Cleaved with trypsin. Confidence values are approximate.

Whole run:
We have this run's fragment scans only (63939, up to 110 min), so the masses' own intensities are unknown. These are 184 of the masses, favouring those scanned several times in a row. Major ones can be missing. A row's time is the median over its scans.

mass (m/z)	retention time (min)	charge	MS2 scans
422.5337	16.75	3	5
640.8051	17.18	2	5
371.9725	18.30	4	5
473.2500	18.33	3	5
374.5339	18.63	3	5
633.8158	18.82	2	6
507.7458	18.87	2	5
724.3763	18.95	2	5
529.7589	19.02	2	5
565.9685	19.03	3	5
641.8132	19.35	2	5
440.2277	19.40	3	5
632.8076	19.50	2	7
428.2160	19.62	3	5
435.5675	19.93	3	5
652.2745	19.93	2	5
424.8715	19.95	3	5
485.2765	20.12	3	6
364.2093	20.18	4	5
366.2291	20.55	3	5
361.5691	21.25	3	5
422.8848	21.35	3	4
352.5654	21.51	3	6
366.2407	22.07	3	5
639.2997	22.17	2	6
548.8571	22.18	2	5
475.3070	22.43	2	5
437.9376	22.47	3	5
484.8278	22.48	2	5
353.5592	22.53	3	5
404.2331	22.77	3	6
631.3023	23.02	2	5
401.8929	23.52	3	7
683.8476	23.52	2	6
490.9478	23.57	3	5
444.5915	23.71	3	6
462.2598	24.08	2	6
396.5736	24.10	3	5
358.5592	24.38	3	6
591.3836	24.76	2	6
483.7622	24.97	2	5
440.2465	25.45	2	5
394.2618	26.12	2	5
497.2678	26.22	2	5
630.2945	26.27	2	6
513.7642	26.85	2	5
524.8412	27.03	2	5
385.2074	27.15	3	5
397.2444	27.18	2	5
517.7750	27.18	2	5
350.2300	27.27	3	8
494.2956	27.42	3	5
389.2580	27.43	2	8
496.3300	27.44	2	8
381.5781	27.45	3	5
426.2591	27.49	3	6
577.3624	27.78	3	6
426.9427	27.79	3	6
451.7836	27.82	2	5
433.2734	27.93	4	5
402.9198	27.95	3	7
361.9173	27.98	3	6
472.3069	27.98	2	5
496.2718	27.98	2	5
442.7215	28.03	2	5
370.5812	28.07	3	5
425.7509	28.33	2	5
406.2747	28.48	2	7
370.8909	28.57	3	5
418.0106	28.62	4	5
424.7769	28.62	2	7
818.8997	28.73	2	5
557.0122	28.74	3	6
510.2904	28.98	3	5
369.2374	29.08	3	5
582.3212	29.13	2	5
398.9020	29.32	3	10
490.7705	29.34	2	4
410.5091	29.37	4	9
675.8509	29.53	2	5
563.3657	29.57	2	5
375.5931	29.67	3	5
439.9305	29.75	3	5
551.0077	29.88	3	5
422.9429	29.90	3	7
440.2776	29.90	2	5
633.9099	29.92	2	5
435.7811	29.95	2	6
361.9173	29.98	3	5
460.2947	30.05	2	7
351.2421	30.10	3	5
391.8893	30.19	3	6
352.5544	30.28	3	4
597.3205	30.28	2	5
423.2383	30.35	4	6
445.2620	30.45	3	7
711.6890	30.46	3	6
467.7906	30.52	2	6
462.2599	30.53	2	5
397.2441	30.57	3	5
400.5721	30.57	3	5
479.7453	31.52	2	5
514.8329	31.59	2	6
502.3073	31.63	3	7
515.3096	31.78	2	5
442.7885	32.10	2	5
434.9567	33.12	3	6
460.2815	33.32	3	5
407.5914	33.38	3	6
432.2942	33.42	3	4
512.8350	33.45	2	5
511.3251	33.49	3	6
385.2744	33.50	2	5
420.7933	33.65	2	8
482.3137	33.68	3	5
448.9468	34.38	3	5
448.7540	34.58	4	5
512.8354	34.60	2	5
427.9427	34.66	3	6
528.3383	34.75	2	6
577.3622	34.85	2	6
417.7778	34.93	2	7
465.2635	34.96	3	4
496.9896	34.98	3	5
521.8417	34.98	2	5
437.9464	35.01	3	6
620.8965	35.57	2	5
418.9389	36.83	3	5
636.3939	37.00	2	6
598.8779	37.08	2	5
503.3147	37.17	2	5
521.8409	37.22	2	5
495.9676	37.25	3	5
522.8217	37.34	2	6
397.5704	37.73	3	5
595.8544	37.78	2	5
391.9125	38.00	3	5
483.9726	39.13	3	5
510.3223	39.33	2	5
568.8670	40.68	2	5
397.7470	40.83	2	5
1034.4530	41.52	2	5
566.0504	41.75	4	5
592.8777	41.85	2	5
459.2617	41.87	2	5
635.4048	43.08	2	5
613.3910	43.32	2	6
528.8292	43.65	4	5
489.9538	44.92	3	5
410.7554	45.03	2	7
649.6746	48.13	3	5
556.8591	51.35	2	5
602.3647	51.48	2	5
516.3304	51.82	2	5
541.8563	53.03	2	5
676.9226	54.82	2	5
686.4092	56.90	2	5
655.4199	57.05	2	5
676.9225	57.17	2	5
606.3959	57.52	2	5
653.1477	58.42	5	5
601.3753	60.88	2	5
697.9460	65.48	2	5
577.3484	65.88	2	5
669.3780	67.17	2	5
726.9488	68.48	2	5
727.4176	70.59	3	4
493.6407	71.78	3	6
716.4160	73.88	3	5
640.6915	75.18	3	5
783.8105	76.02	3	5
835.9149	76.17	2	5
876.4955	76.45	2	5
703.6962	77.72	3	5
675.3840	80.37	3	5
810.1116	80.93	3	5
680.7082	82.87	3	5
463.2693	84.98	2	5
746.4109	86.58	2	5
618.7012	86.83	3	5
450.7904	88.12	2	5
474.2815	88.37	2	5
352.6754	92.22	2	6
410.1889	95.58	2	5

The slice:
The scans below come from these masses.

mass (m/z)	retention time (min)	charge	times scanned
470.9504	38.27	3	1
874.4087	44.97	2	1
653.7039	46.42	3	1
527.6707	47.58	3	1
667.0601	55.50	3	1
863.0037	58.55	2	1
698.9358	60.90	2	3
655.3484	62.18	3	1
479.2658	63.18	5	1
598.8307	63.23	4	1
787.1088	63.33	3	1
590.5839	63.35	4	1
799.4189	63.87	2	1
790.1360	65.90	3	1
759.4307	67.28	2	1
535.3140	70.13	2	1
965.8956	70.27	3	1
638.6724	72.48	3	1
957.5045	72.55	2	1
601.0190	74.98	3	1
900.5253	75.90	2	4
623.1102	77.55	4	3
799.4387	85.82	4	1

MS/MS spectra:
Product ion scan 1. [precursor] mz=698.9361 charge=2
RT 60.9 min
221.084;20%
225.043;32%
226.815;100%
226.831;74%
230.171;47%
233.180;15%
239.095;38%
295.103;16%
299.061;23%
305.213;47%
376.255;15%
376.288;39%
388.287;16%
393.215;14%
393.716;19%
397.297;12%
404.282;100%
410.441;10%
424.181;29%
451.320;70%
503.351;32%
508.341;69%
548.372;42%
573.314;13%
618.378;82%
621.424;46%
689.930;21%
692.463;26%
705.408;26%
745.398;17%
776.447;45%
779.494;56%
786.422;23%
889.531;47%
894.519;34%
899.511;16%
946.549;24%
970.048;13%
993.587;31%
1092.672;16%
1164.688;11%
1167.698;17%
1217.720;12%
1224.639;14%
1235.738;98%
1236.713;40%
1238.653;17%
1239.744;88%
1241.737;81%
Identified fragments: 305.213 = cleaved tag, 376.288 = a1, 404.282 = b1, 451.320 = y1, 503.351 = b2, 508.341 = y2, 618.378 = b3, 621.424 = y3, 689.930 = precursor-H2O++, 692.463 = y4, 705.408 = b4, 776.447 = b5, 779.494 = y5, 889.531 = b6, 894.519 = y6, 946.549 = b7, 993.587 = y7
Peptide call: [+304.2071]-VVDSALGK[+304.2071]
Probability: 99%

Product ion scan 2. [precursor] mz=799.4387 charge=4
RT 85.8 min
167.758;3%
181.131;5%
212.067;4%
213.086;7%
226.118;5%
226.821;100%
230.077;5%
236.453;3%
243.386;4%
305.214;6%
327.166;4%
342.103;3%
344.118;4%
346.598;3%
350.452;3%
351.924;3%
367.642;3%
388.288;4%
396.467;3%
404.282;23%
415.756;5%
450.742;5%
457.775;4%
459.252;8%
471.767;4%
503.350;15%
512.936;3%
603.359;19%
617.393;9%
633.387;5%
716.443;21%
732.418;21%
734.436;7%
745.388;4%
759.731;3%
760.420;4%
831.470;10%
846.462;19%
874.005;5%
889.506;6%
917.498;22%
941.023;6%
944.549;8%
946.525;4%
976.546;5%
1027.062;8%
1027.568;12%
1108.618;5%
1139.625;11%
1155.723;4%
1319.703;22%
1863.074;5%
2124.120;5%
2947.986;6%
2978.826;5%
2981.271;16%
Identified fragments: 213.086 = PD internal, 226.118 = PQ internal, 230.077 = ND internal, 305.214 = cleaved tag, 327.166 = PQT internal, 344.118 = NDN internal, 404.282 = b1, 503.350 = b2, 603.359 = y5, 617.393 = b3, 633.387 = AK[+304.2071]E internal, 716.443 = y6, 732.418 = b4, 734.436 = TAK[+304.2071]E internal, 831.470 = y7, 846.462 = b5, 874.005 = b11++, 889.506 = a6, 917.498 = b6, 941.023 = y13++, 944.549 = y8, 976.546 = y14++, 1027.062 = y15++, 1027.568 = y15++ iso1, 1139.625 = y17++, 1319.703 = y11
Peptide call: [+304.2071]-VVNDNAPQTAK[+304.2071]EPDYLDIPAFLR
Probability: 99%

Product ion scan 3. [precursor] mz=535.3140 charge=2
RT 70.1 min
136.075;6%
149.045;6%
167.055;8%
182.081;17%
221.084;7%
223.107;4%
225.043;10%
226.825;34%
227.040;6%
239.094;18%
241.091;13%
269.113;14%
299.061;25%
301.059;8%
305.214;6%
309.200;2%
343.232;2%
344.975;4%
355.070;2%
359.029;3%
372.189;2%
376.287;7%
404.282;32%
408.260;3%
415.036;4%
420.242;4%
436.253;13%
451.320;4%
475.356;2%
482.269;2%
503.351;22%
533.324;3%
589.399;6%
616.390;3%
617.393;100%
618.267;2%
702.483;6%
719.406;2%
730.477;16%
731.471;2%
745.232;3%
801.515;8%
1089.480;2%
Identified fragments: 136.075 = imm. Y, 182.081 = y1, 269.113 = y2, 305.214 = cleaved tag, 376.287 = a1, 404.282 = b1, 475.356 = a2, 503.351 = b2, 589.399 = a3, 617.393 = b3, 702.483 = a4, 730.477 = b4, 801.515 = b5
Peptide call: [+304.2071]-VVNIASY
Probability: 99%

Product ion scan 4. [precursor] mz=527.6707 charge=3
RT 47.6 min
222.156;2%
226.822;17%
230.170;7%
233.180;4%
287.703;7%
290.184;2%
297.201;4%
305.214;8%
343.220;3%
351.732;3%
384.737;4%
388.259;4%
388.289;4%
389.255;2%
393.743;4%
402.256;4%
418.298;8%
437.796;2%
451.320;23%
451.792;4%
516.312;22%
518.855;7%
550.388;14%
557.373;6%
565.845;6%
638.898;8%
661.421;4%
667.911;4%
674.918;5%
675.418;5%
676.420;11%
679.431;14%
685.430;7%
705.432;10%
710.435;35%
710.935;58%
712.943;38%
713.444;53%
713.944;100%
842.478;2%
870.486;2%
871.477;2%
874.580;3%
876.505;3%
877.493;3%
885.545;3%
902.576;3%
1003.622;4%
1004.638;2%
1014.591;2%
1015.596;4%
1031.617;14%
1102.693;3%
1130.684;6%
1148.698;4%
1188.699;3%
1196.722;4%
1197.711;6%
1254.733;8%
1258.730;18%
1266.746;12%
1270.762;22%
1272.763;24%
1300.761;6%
Identified fragments: 287.703 = b2++, 305.214 = cleaved tag, 343.220 = b3-NH3++, 351.732 = b3++, 393.743 = b4-NH3++, 402.256 = b4++, 418.298 = b1, 451.320 = y1, 451.792 = b5++, 516.312 = b6++, 550.388 = y2, 557.373 = b2-NH3, 565.845 = b7++, 661.421 = y3-H2O, 679.431 = y3, 685.430 = b3-NH3, 874.580 = a5, 885.545 = b5-NH3, 902.576 = b5, 1003.622 = a6, 1014.591 = b6-NH3, 1031.617 = b6, 1102.693 = a7, 1130.684 = b7
Peptide call: [+304.2071]-IRQTVEVK[+304.2071]
Probability: 99%

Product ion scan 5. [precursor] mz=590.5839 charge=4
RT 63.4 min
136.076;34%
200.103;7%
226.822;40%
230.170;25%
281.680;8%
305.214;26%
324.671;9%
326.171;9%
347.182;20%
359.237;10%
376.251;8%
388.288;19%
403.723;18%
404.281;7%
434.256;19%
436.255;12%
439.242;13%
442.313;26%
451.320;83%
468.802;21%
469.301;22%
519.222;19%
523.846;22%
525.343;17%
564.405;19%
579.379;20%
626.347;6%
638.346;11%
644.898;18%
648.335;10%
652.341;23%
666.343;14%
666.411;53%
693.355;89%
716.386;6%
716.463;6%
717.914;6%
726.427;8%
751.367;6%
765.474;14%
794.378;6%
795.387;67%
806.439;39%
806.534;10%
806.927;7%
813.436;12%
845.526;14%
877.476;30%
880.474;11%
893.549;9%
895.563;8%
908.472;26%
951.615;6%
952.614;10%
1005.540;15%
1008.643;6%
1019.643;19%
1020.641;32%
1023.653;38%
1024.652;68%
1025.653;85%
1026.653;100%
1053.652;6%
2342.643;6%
Identified fragments: 136.076 = imm. Y, 305.214 = cleaved tag, 434.256 = b1, 442.313 = y2++, 451.320 = y1, 523.846 = y3++, 638.346 = a3, 644.898 = y5++, 648.335 = b3-H2O, 666.343 = b3, 717.914 = y6-NH3++, 726.427 = y6++, 795.387 = b4, 880.474 = a5, 908.472 = b5
Peptide call: [+304.2071]-EMTEIYNQYK[+304.2071]K[+304.2071]
Probability: 99%
Looks chimeric with: [+304.2071]-MQELAQVSQK[+304.2071] (3+, m/z 590.67): 579.379 = y2, 666.411 = y3, 693.355 = b3, 765.474 = y4, 806.439 = b4, 877.476 = b5, 1005.540 = b6

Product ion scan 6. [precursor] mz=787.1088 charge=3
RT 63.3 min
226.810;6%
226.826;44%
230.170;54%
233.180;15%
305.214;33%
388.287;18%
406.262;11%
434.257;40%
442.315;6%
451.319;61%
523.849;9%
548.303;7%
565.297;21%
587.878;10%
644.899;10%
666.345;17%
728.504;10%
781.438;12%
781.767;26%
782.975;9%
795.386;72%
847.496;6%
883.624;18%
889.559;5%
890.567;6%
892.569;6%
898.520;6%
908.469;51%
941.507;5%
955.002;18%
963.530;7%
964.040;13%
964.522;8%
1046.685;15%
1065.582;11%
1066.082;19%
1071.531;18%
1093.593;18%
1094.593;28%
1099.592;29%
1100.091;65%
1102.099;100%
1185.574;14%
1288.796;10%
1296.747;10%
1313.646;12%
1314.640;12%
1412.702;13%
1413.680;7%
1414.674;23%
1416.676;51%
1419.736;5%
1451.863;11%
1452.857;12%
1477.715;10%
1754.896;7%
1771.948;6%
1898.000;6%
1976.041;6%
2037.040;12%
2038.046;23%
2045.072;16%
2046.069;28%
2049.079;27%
The same neutral mass as scan 5, at another charge and at about the same time. The peaks in common include that scan's b1, b3, b4, b5, y1, y2++, y3++ and y5++.
Identified fragments: 305.214 = cleaved tag, 406.262 = a1, 434.257 = b1, 442.315 = y2++, 451.319 = y1, 523.849 = y3++, 565.297 = b2, 587.878 = y4++, 644.899 = y5++, 666.345 = b3, 781.438 = precursor-NH3+++, 781.767 = precursor-NH3+++ iso1, 782.975 = y7++, 795.386 = b4, 847.496 = y8++, 883.624 = y2, 908.469 = b5, 955.002 = b10++, 963.530 = y10++, 964.040 = y10++ iso1, 1046.685 = y3, 1071.531 = b6, 1185.574 = b7, 1288.796 = y5, 1313.646 = b8, 1314.640 = b8 iso1, 1451.863 = y6, 1452.857 = y6 iso1
Peptide call: [+304.2071]-EMTEIYNQYK[+304.2071]K[+304.2071]
Probability: 99%

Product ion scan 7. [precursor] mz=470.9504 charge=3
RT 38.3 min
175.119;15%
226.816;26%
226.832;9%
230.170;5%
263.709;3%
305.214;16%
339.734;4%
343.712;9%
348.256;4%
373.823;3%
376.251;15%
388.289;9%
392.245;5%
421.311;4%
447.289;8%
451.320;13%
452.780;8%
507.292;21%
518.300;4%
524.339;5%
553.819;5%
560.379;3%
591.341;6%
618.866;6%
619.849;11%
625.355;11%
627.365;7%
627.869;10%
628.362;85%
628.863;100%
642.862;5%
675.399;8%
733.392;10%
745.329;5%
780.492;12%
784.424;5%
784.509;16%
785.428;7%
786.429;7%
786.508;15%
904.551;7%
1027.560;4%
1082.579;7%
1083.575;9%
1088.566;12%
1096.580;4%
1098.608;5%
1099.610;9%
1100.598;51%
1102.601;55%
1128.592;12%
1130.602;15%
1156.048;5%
Identified fragments: 175.119 = y1, 305.214 = cleaved tag, 339.734 = y3++, 348.256 = a1, 376.251 = b1, 452.780 = y5++, 507.292 = b2, 518.300 = y6++, 618.866 = b6++, 733.392 = b4, 904.551 = y5
Peptide call: [+304.2071]-AMPEAK[+304.2071]R
Probability: 90%

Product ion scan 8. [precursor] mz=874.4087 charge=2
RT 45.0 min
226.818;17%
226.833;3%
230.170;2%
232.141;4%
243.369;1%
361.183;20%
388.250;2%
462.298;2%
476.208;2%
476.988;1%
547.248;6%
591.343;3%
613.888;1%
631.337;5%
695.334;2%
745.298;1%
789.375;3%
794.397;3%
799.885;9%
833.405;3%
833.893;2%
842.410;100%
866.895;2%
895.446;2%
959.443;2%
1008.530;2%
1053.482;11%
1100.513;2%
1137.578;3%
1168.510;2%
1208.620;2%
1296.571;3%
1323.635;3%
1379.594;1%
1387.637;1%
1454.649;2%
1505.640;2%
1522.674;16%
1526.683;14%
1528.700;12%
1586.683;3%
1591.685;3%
Identified fragments: 232.141 = y2, 361.183 = y3, 476.208 = y4, 547.248 = y5, 631.337 = b3-CH4SO, 695.334 = b3, 789.375 = y7, 794.397 = b4-CH4SO, 842.410 = precursor-CH4SO++, 895.446 = b5-CH4SO, 959.443 = b5, 1008.530 = b6-CH4SO, 1053.482 = y9, 1137.578 = b7-CH4SO, 1168.510 = y10, 1296.571 = y11, 1323.635 = b9-CH4SO, 1387.637 = b9
Peptide call: [+304.2071]-M[+15.9949]QDYTLEADEGR
Probability: 95%

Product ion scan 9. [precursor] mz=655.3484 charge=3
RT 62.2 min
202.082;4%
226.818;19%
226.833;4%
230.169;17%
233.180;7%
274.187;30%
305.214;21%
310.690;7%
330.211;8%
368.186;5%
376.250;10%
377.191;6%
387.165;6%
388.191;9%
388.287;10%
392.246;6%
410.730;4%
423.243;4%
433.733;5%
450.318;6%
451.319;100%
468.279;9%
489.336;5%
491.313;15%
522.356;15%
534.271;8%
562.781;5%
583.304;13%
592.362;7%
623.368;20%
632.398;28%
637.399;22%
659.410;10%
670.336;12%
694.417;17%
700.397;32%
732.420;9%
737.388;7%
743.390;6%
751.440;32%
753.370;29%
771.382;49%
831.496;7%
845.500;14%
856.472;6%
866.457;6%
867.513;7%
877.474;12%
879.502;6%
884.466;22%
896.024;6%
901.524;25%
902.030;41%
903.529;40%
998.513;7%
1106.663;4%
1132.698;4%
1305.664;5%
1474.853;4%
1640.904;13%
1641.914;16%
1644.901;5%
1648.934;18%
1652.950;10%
Identified fragments: 305.214 = cleaved tag, 310.690 = y2-NH3++, 451.319 = y1, 468.279 = b1, 583.304 = b2, 637.399 = y2, 670.336 = b3, 694.417 = y3, 743.390 = a4, 751.440 = y4, 753.370 = b4-H2O, 771.382 = b4, 856.472 = a5, 866.457 = b5-H2O, 879.502 = y6, 884.466 = b5, 998.513 = b6
Peptide call: [+304.2071]-YDSTLNSGAGGWK[+304.2071]
Probability: 99%
Looks chimeric with: [+304.2071]-ALENVK[+304.2071]PSIEVR (3+, m/z 655.07): 274.187 = y2, 489.336 = b2, 700.397 = y6, 732.420 = b4, 1132.698 = y7, 1474.853 = y10

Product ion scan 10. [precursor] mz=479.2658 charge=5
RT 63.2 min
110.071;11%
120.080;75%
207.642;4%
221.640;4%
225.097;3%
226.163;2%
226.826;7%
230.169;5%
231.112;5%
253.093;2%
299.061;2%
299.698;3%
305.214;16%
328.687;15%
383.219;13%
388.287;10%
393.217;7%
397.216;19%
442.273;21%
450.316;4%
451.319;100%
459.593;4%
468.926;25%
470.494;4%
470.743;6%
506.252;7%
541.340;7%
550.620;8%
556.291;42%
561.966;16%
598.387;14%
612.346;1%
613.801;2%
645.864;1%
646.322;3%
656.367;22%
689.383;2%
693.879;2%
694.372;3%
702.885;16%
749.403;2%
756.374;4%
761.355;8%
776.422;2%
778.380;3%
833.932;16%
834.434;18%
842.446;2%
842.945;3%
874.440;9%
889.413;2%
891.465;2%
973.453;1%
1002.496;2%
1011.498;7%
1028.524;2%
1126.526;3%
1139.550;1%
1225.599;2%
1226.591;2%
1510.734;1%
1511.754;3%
Identified fragments: 110.071 = imm. H, 120.080 = imm. F, 221.640 = b1++, 225.097 = DH-CO internal, 226.163 = y1++, 253.093 = DH internal, 299.698 = y2++, 305.214 = cleaved tag, 328.687 = b3++, 393.217 = b7+++, 397.216 = b4++, 442.273 = b1, 451.319 = y1, 468.926 = b9+++, 541.340 = b2, 556.291 = b11+++, 598.387 = y2, 645.864 = b8++, 656.367 = b3, 693.879 = b9-H2O++, 694.372 = b9-NH3++, 702.885 = b9++, 776.422 = b10++, 833.932 = b11++, 834.434 = b11++ iso1
Peptide call: [+304.2071]-HVDHLDRLNFDQFK[+304.2071]
Probability: 99%

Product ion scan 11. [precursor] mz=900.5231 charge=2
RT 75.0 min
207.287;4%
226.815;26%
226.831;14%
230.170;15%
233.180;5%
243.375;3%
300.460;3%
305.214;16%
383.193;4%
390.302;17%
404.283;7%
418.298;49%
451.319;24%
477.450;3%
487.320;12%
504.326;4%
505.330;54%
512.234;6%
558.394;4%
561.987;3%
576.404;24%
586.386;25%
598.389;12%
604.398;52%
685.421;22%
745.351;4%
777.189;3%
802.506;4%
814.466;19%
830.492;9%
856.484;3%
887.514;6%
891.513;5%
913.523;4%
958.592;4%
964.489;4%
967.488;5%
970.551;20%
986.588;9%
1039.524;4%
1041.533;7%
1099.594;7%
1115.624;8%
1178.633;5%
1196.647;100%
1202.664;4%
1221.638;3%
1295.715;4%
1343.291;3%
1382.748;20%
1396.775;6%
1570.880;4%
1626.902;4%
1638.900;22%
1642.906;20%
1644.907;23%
Identified fragments: 305.214 = cleaved tag, 383.193 = VPEG internal, 390.302 = a1, 418.298 = b1, 451.319 = y1, 487.320 = b2-H2O, 505.330 = b2, 512.234 = PEGVE internal, 576.404 = a3, 586.386 = b3-H2O, 598.389 = y2, 604.398 = b3, 685.421 = y3, 814.466 = y4, 830.492 = b5, 887.514 = b6, 891.513 = precursor-H2O++, 913.523 = y5, 958.592 = a7, 970.551 = y6, 986.588 = b7, 1099.594 = y7, 1115.624 = b8, 1178.633 = y8-H2O, 1196.647 = y8, 1202.664 = b9, 1295.715 = y9, 1382.748 = y10
Peptide call: [+304.2071]-ISVPEGVESFK[+304.2071]
Probability: 99%

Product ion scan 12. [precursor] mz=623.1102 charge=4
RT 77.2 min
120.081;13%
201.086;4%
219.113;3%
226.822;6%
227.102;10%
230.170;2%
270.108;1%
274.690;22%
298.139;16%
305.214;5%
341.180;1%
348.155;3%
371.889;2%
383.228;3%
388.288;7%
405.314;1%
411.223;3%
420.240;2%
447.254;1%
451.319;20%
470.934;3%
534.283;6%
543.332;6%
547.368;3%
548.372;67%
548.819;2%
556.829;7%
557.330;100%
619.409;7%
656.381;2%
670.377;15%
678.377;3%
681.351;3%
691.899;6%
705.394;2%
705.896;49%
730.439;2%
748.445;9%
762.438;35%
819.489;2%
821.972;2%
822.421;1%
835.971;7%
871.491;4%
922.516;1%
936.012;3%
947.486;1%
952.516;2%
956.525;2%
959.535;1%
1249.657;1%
Identified fragments: 120.081 = imm. F, 201.086 = EA internal, 219.113 = FA internal, 227.102 = PE internal, 274.690 = y2++, 298.139 = PEA internal, 305.214 = cleaved tag, 348.155 = FAE internal, 411.223 = PEAI internal, 420.240 = b1, 451.319 = y1, 534.283 = b2, 548.372 = y2, 548.819 = b4-NH3++, 557.330 = b4++, 619.409 = y3, 670.377 = b6++, 681.351 = b3, 705.896 = b7++, 730.439 = y4-H2O, 748.445 = y4, 762.438 = b8++, 819.489 = y5, 835.971 = b9++, 871.491 = b10++, 936.012 = b11++
Peptide call: [+304.2071]-DNFK[+304.2071]PEAIFAEAPK[+304.2071]
Probability: 99%

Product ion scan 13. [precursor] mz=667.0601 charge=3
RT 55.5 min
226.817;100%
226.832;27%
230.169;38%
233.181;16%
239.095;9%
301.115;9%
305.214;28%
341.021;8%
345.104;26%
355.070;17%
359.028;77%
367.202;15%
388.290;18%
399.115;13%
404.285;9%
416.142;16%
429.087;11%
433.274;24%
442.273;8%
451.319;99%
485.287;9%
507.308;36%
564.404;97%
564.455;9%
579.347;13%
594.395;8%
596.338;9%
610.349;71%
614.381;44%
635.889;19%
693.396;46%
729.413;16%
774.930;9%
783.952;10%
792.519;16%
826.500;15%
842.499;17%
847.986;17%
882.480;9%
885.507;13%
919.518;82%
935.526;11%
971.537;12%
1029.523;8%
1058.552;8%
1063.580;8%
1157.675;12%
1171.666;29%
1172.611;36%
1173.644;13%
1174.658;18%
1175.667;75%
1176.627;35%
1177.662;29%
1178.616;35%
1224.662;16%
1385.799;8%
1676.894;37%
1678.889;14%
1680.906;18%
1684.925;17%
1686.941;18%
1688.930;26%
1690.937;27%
Identified fragments: 305.214 = cleaved tag, 433.274 = b1, 451.319 = y1, 579.347 = b4++, 596.338 = b2, 614.381 = y2, 635.889 = b5++, 693.396 = b6++, 729.413 = y3, 774.930 = b7++, 783.952 = y7++, 842.499 = y4, 971.537 = y5, 1157.675 = b4, 1385.799 = b6
Peptide call: [+304.2071]-QYK[+304.2071]ELDYK[+304.2071]
Probability: 99%

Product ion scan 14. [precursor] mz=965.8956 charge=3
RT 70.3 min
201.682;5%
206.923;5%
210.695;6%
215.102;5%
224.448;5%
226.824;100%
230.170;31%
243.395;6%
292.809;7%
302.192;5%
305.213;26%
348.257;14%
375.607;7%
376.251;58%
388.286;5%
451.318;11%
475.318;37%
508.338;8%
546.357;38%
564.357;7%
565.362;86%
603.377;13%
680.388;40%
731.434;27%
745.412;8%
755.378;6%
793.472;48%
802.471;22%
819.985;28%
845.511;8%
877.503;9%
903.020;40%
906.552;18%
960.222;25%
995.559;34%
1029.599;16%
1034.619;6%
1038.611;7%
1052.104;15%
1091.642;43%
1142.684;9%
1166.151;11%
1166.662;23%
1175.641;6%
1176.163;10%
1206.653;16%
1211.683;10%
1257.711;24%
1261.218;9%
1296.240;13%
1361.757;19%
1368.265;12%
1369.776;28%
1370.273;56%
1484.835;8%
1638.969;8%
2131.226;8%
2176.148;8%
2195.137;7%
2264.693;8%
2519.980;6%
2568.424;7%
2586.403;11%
Identified fragments: 305.213 = cleaved tag, 348.257 = a1, 376.251 = b1, 451.318 = y1, 475.318 = b2, 508.338 = y2, 546.357 = b3, 565.362 = y3, 603.377 = b4, 680.388 = y4, 731.434 = b5, 793.472 = y5, 802.471 = b6, 819.985 = y10++, 845.511 = b11++, 877.503 = y11++, 903.020 = b12++, 906.552 = y6, 960.222 = precursor-NH3+++, 995.559 = b14++, 1029.599 = b8, 1034.619 = y7, 1038.611 = y14-H2O++, 1052.104 = b15++, 1091.642 = y8, 1142.684 = b9, 1166.151 = b17++, 1166.662 = y17-H2O++, 1206.653 = y9, 1257.711 = b10, 1638.969 = y10
Peptide call: [+304.2071]-AVAGQANLLDK[+304.2071]DGQIIDGGK[+304.2071]
Probability: 99%

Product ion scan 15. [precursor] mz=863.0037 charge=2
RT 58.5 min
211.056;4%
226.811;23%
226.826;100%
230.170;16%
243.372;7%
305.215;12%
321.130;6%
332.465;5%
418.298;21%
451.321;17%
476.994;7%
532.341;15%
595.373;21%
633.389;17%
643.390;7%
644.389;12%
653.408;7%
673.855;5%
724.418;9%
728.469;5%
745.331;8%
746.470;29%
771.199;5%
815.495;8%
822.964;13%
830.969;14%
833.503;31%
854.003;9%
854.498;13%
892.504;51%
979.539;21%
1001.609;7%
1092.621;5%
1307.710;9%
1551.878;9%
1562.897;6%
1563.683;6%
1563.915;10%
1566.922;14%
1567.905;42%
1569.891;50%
Identified fragments: 305.215 = cleaved tag, 418.298 = b1, 451.321 = y1, 532.341 = b2, 595.373 = y3, 633.389 = b3, 724.418 = y4, 728.469 = b4-H2O, 746.470 = b4, 815.495 = b5-H2O, 833.503 = b5, 854.003 = precursor-H2O++, 854.498 = precursor-NH3++, 892.504 = y6, 979.539 = y7, 1092.621 = y8, 1307.710 = y10
Peptide call: [+304.2071]-LNTLSPAEGSK[+304.2071]
Probability: 99%

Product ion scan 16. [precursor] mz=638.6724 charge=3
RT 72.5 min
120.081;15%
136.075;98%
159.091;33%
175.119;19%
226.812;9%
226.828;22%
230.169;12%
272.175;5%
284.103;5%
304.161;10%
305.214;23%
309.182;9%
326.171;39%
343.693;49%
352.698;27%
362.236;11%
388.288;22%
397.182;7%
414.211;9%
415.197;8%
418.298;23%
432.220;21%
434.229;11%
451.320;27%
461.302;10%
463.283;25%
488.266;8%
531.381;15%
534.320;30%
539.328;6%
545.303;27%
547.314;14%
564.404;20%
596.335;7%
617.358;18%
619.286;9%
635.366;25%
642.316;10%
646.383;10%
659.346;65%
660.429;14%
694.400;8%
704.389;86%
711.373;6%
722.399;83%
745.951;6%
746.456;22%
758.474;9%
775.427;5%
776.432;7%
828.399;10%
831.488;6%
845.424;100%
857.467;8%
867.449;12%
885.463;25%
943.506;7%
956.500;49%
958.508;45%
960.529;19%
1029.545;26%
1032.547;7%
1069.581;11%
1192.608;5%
Identified fragments: 136.075 = imm. Y, 159.091 = imm. W, 175.119 = y1, 304.161 = y2, 305.214 = cleaved tag, 362.236 = b1, 414.211 = y3-H2O, 415.197 = y3-NH3, 432.220 = y3, 463.283 = b2, 534.320 = b3, 545.303 = y4, 617.358 = b4-H2O, 635.366 = b4, 642.316 = y5-NH3, 659.346 = y5, 694.400 = a5, 704.389 = b5-H2O, 722.399 = b5, 828.399 = y6-NH3, 845.424 = y6, 857.467 = a6, 867.449 = b6-H2O, 885.463 = b6, 956.500 = b7, 958.508 = y7, 1029.545 = y8, 1069.581 = b8, 1192.608 = y9
Peptide call: [+304.2071]-GTATSYAIWNLQER
Probability: 99%

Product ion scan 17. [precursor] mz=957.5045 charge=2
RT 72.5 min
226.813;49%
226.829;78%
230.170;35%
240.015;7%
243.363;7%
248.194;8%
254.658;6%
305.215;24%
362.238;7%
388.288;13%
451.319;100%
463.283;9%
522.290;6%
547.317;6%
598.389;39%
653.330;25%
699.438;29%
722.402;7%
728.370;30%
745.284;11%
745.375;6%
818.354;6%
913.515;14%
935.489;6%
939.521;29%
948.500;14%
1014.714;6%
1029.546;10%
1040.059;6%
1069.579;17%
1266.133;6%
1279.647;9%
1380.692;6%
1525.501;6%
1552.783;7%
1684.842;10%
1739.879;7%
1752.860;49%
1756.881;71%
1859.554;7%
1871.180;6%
Same neutral mass as scan 16, at another charge and at about the same time. Shared peaks include scan 16's b1, b2, b5, b8 and y8.
Identified fragments: 305.215 = cleaved tag, 362.238 = b1, 463.283 = b2, 722.402 = b5, 948.500 = precursor-H2O++, 1029.546 = y8, 1069.579 = b8, 1279.647 = y10, 1380.692 = y11, 1552.783 = y13, 1739.879 = b13
Peptide call: [+304.2071]-GTATSYAIWNLQER
Probability: 90%

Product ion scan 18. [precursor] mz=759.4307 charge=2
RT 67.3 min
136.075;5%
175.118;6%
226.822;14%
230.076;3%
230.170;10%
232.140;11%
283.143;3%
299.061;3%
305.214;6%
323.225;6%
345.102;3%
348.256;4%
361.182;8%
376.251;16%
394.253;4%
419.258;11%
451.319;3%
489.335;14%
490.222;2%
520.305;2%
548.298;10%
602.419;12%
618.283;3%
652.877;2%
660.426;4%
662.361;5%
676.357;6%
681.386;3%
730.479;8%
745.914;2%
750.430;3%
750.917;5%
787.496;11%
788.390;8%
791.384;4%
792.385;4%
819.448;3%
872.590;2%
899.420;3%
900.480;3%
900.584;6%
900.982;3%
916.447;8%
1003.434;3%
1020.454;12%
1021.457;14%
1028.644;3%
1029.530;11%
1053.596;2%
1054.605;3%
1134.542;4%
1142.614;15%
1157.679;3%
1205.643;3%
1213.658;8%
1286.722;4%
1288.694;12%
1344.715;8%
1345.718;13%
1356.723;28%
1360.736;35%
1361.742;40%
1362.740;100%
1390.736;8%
Identified fragments: 175.118 = y1, 232.140 = y2, 305.214 = cleaved tag, 348.256 = a1, 361.182 = y3, 376.251 = b1, 489.335 = b2, 490.222 = y4, 602.419 = b3, 618.283 = y5, 730.479 = b4, 750.430 = precursor-H2O++, 750.917 = precursor-NH3++, 787.496 = b5, 788.390 = y7, 872.590 = a6, 899.420 = y8-NH3, 900.584 = b6, 916.447 = y8, 1028.644 = b7, 1029.530 = y9, 1142.614 = y10, 1157.679 = b8, 1286.722 = b9
Peptide call: [+304.2071]-ALLQGLQEEGR
Probability: 99%

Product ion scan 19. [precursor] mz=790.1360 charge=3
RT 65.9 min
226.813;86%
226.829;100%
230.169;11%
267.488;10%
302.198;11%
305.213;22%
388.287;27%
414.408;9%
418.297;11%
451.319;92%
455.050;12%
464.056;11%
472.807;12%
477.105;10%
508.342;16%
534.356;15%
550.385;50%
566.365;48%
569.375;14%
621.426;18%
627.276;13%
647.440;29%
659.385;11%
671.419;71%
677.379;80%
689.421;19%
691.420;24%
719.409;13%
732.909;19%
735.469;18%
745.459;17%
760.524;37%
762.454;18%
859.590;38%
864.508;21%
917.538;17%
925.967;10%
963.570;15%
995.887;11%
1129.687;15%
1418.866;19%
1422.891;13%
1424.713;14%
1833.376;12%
Identified fragments: 305.213 = cleaved tag, 451.319 = y1, 534.356 = b2, 550.385 = y2, 621.426 = y3, 647.440 = b3, 659.385 = b10-NH3++, 735.469 = y4, 760.524 = b4, 859.590 = b5, 864.508 = y5, 963.570 = y6
Peptide call: K[+304.2071]TLLVTTGSEAVENAVK[+304.2071]
Probability: 98%

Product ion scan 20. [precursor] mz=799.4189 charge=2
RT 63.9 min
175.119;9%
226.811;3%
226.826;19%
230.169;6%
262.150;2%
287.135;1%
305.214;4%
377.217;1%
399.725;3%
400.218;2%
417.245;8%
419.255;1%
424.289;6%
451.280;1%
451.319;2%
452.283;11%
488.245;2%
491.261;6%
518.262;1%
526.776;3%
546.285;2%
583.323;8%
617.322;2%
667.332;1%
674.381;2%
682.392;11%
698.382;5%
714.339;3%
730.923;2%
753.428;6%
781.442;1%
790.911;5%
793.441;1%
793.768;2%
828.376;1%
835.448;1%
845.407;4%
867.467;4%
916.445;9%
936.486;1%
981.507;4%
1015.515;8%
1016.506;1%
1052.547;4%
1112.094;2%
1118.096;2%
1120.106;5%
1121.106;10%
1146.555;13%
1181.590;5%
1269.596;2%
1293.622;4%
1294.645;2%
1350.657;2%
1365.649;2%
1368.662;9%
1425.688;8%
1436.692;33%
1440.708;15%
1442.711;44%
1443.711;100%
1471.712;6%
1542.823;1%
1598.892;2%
Identified fragments: 175.119 = y1, 287.135 = y2-NH3, 305.214 = cleaved tag, 400.218 = y3-NH3, 417.245 = y3, 424.289 = a1, 452.283 = b1, 546.285 = y4, 583.323 = b2, 617.322 = y5, 682.392 = b3, 714.339 = y6-NH3, 753.428 = b4, 790.911 = precursor-NH3++, 828.376 = y7-NH3, 845.407 = y7, 867.467 = b5, 916.445 = y8, 981.507 = b6, 1015.515 = y9, 1052.547 = b7, 1146.555 = y10, 1181.590 = b8
Peptide call: [+304.2071]-FMVANNAELER
Probability: 99%

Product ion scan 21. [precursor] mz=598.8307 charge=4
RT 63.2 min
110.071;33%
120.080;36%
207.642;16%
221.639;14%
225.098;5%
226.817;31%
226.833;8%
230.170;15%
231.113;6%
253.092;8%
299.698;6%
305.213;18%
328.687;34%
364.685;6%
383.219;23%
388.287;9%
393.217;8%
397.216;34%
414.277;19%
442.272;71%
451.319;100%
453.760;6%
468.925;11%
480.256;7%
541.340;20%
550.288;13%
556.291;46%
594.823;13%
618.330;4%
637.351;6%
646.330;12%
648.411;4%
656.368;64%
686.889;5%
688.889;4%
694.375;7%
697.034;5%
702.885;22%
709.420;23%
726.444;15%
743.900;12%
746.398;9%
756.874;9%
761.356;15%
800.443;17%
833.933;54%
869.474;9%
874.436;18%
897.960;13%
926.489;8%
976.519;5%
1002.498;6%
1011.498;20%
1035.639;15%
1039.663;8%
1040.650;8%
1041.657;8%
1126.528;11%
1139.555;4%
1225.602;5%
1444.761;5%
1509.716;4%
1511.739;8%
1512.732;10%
Same neutral mass as scan 10, in a different charge state and at about the same time. Shared peaks include that scan's b4++, b7+++, b9++, b9+++, b11++, b11+++, y1 and y2++.
Identified fragments: 110.071 = imm. H, 120.080 = imm. F, 221.639 = b1++, 225.098 = DH-CO internal, 253.092 = DH internal, 299.698 = y2++, 305.213 = cleaved tag, 328.687 = b3++, 393.217 = b7+++, 397.216 = b4++, 414.277 = a1, 442.272 = b1, 451.319 = y1, 453.760 = b5++, 468.925 = b9+++, 541.340 = b2, 556.291 = b11+++, 637.351 = b8-NH3++, 656.368 = b3, 694.375 = b9-NH3++, 702.885 = b9++, 709.420 = y3-NH3, 726.444 = y3, 743.900 = y9++, 800.443 = y10++, 833.933 = b11++, 897.960 = b12++, 926.489 = y12++
Peptide call: [+304.2071]-HVDHLDRLNFDQFK[+304.2071]
Probability: 99%

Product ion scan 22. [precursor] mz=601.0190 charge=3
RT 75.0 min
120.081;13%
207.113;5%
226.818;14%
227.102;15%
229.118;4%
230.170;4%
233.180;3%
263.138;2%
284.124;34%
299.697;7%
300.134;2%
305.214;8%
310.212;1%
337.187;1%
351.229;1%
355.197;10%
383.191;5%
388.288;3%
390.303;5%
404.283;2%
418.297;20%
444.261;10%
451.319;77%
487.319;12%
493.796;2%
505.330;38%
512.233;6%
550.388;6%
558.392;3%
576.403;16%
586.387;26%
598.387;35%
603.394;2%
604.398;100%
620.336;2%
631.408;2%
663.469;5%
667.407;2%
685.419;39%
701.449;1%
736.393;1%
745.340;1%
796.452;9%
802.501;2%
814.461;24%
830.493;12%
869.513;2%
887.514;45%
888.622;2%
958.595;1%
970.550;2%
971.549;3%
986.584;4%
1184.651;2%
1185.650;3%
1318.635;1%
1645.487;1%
Identified fragments: 120.081 = imm. F, 227.102 = PE internal, 229.118 = VE internal, 284.124 = PEG internal, 299.697 = y2++, 305.214 = cleaved tag, 383.191 = VPEG internal, 390.303 = a1, 418.297 = b1, 451.319 = y1, 487.319 = b2-H2O, 505.330 = b2, 512.233 = PEGVE internal, 576.403 = a3, 586.387 = b3-H2O, 598.387 = y2, 604.398 = b3, 667.407 = y3-H2O, 685.419 = y3, 701.449 = b4, 796.452 = y4-H2O, 802.501 = a5, 814.461 = y4, 830.493 = b5, 887.514 = b6, 970.550 = y6, 971.549 = y6 iso1, 986.584 = b7, 1184.651 = b9-H2O, 1185.650 = b9-H2O iso1
Peptide call: [+304.2071]-ISVPEGVESFK[+304.2071] isolated at M+1
Probability: 99%

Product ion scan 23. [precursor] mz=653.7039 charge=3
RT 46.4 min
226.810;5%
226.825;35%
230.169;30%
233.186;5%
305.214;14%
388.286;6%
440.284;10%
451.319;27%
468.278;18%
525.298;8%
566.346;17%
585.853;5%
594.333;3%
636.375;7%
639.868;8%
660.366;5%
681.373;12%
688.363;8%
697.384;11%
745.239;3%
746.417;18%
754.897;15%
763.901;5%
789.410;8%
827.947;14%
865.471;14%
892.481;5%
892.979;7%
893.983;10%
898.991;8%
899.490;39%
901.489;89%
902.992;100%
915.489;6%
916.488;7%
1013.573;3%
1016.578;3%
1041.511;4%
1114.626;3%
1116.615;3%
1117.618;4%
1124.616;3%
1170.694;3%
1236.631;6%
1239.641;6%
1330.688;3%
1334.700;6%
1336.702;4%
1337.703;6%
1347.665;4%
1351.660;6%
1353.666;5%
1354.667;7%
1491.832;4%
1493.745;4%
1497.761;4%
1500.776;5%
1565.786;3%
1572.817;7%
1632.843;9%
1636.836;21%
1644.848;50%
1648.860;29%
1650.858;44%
Identified fragments: 305.214 = cleaved tag, 440.284 = a1, 451.319 = y1, 468.278 = b1, 525.298 = b2, 566.346 = y2, 585.853 = y5++, 636.375 = y6++, 639.868 = b6++, 660.366 = a3, 681.373 = y3, 688.363 = b3, 697.384 = b7++, 746.417 = y8++, 754.897 = b8++, 789.410 = b4, 1170.694 = y5, 1491.832 = y8
Peptide call: [+304.2071]-YGYTGK[+304.2071]DDK[+304.2071]
Probability: 99%

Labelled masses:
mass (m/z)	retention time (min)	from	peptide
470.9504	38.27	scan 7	[+304.2071]-AMPEAK[+304.2071]R
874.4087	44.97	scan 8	[+304.2071]-M[+15.9949]QDYTLEADEGR
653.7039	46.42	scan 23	[+304.2071]-YGYTGK[+304.2071]DDK[+304.2071]
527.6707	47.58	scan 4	[+304.2071]-IRQTVEVK[+304.2071]
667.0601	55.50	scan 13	[+304.2071]-QYK[+304.2071]ELDYK[+304.2071]
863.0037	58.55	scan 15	[+304.2071]-LNTLSPAEGSK[+304.2071]
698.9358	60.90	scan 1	[+304.2071]-VVDSALGK[+304.2071]
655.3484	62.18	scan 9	[+304.2071]-YDSTLNSGAGGWK[+304.2071]
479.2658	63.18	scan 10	[+304.2071]-HVDHLDRLNFDQFK[+304.2071]
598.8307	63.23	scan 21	[+304.2071]-HVDHLDRLNFDQFK[+304.2071]
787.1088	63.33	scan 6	[+304.2071]-EMTEIYNQYK[+304.2071]K[+304.2071]
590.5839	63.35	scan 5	[+304.2071]-EMTEIYNQYK[+304.2071]K[+304.2071]
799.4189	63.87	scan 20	[+304.2071]-FMVANNAELER
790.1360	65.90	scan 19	K[+304.2071]TLLVTTGSEAVENAVK[+304.2071]
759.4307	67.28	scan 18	[+304.2071]-ALLQGLQEEGR
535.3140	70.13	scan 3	[+304.2071]-VVNIASY
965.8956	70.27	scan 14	[+304.2071]-AVAGQANLLDK[+304.2071]DGQIIDGGK[+304.2071]
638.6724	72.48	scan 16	[+304.2071]-GTATSYAIWNLQER
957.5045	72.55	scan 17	[+304.2071]-GTATSYAIWNLQER
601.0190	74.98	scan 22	[+304.2071]-ISVPEGVESFK[+304.2071] isolated at M+1
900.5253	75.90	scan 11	[+304.2071]-ISVPEGVESFK[+304.2071]
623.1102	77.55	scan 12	[+304.2071]-DNFK[+304.2071]PEAIFAEAPK[+304.2071]
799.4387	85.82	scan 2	[+304.2071]-VVNDNAPQTAK[+304.2071]EPDYLDIPAFLR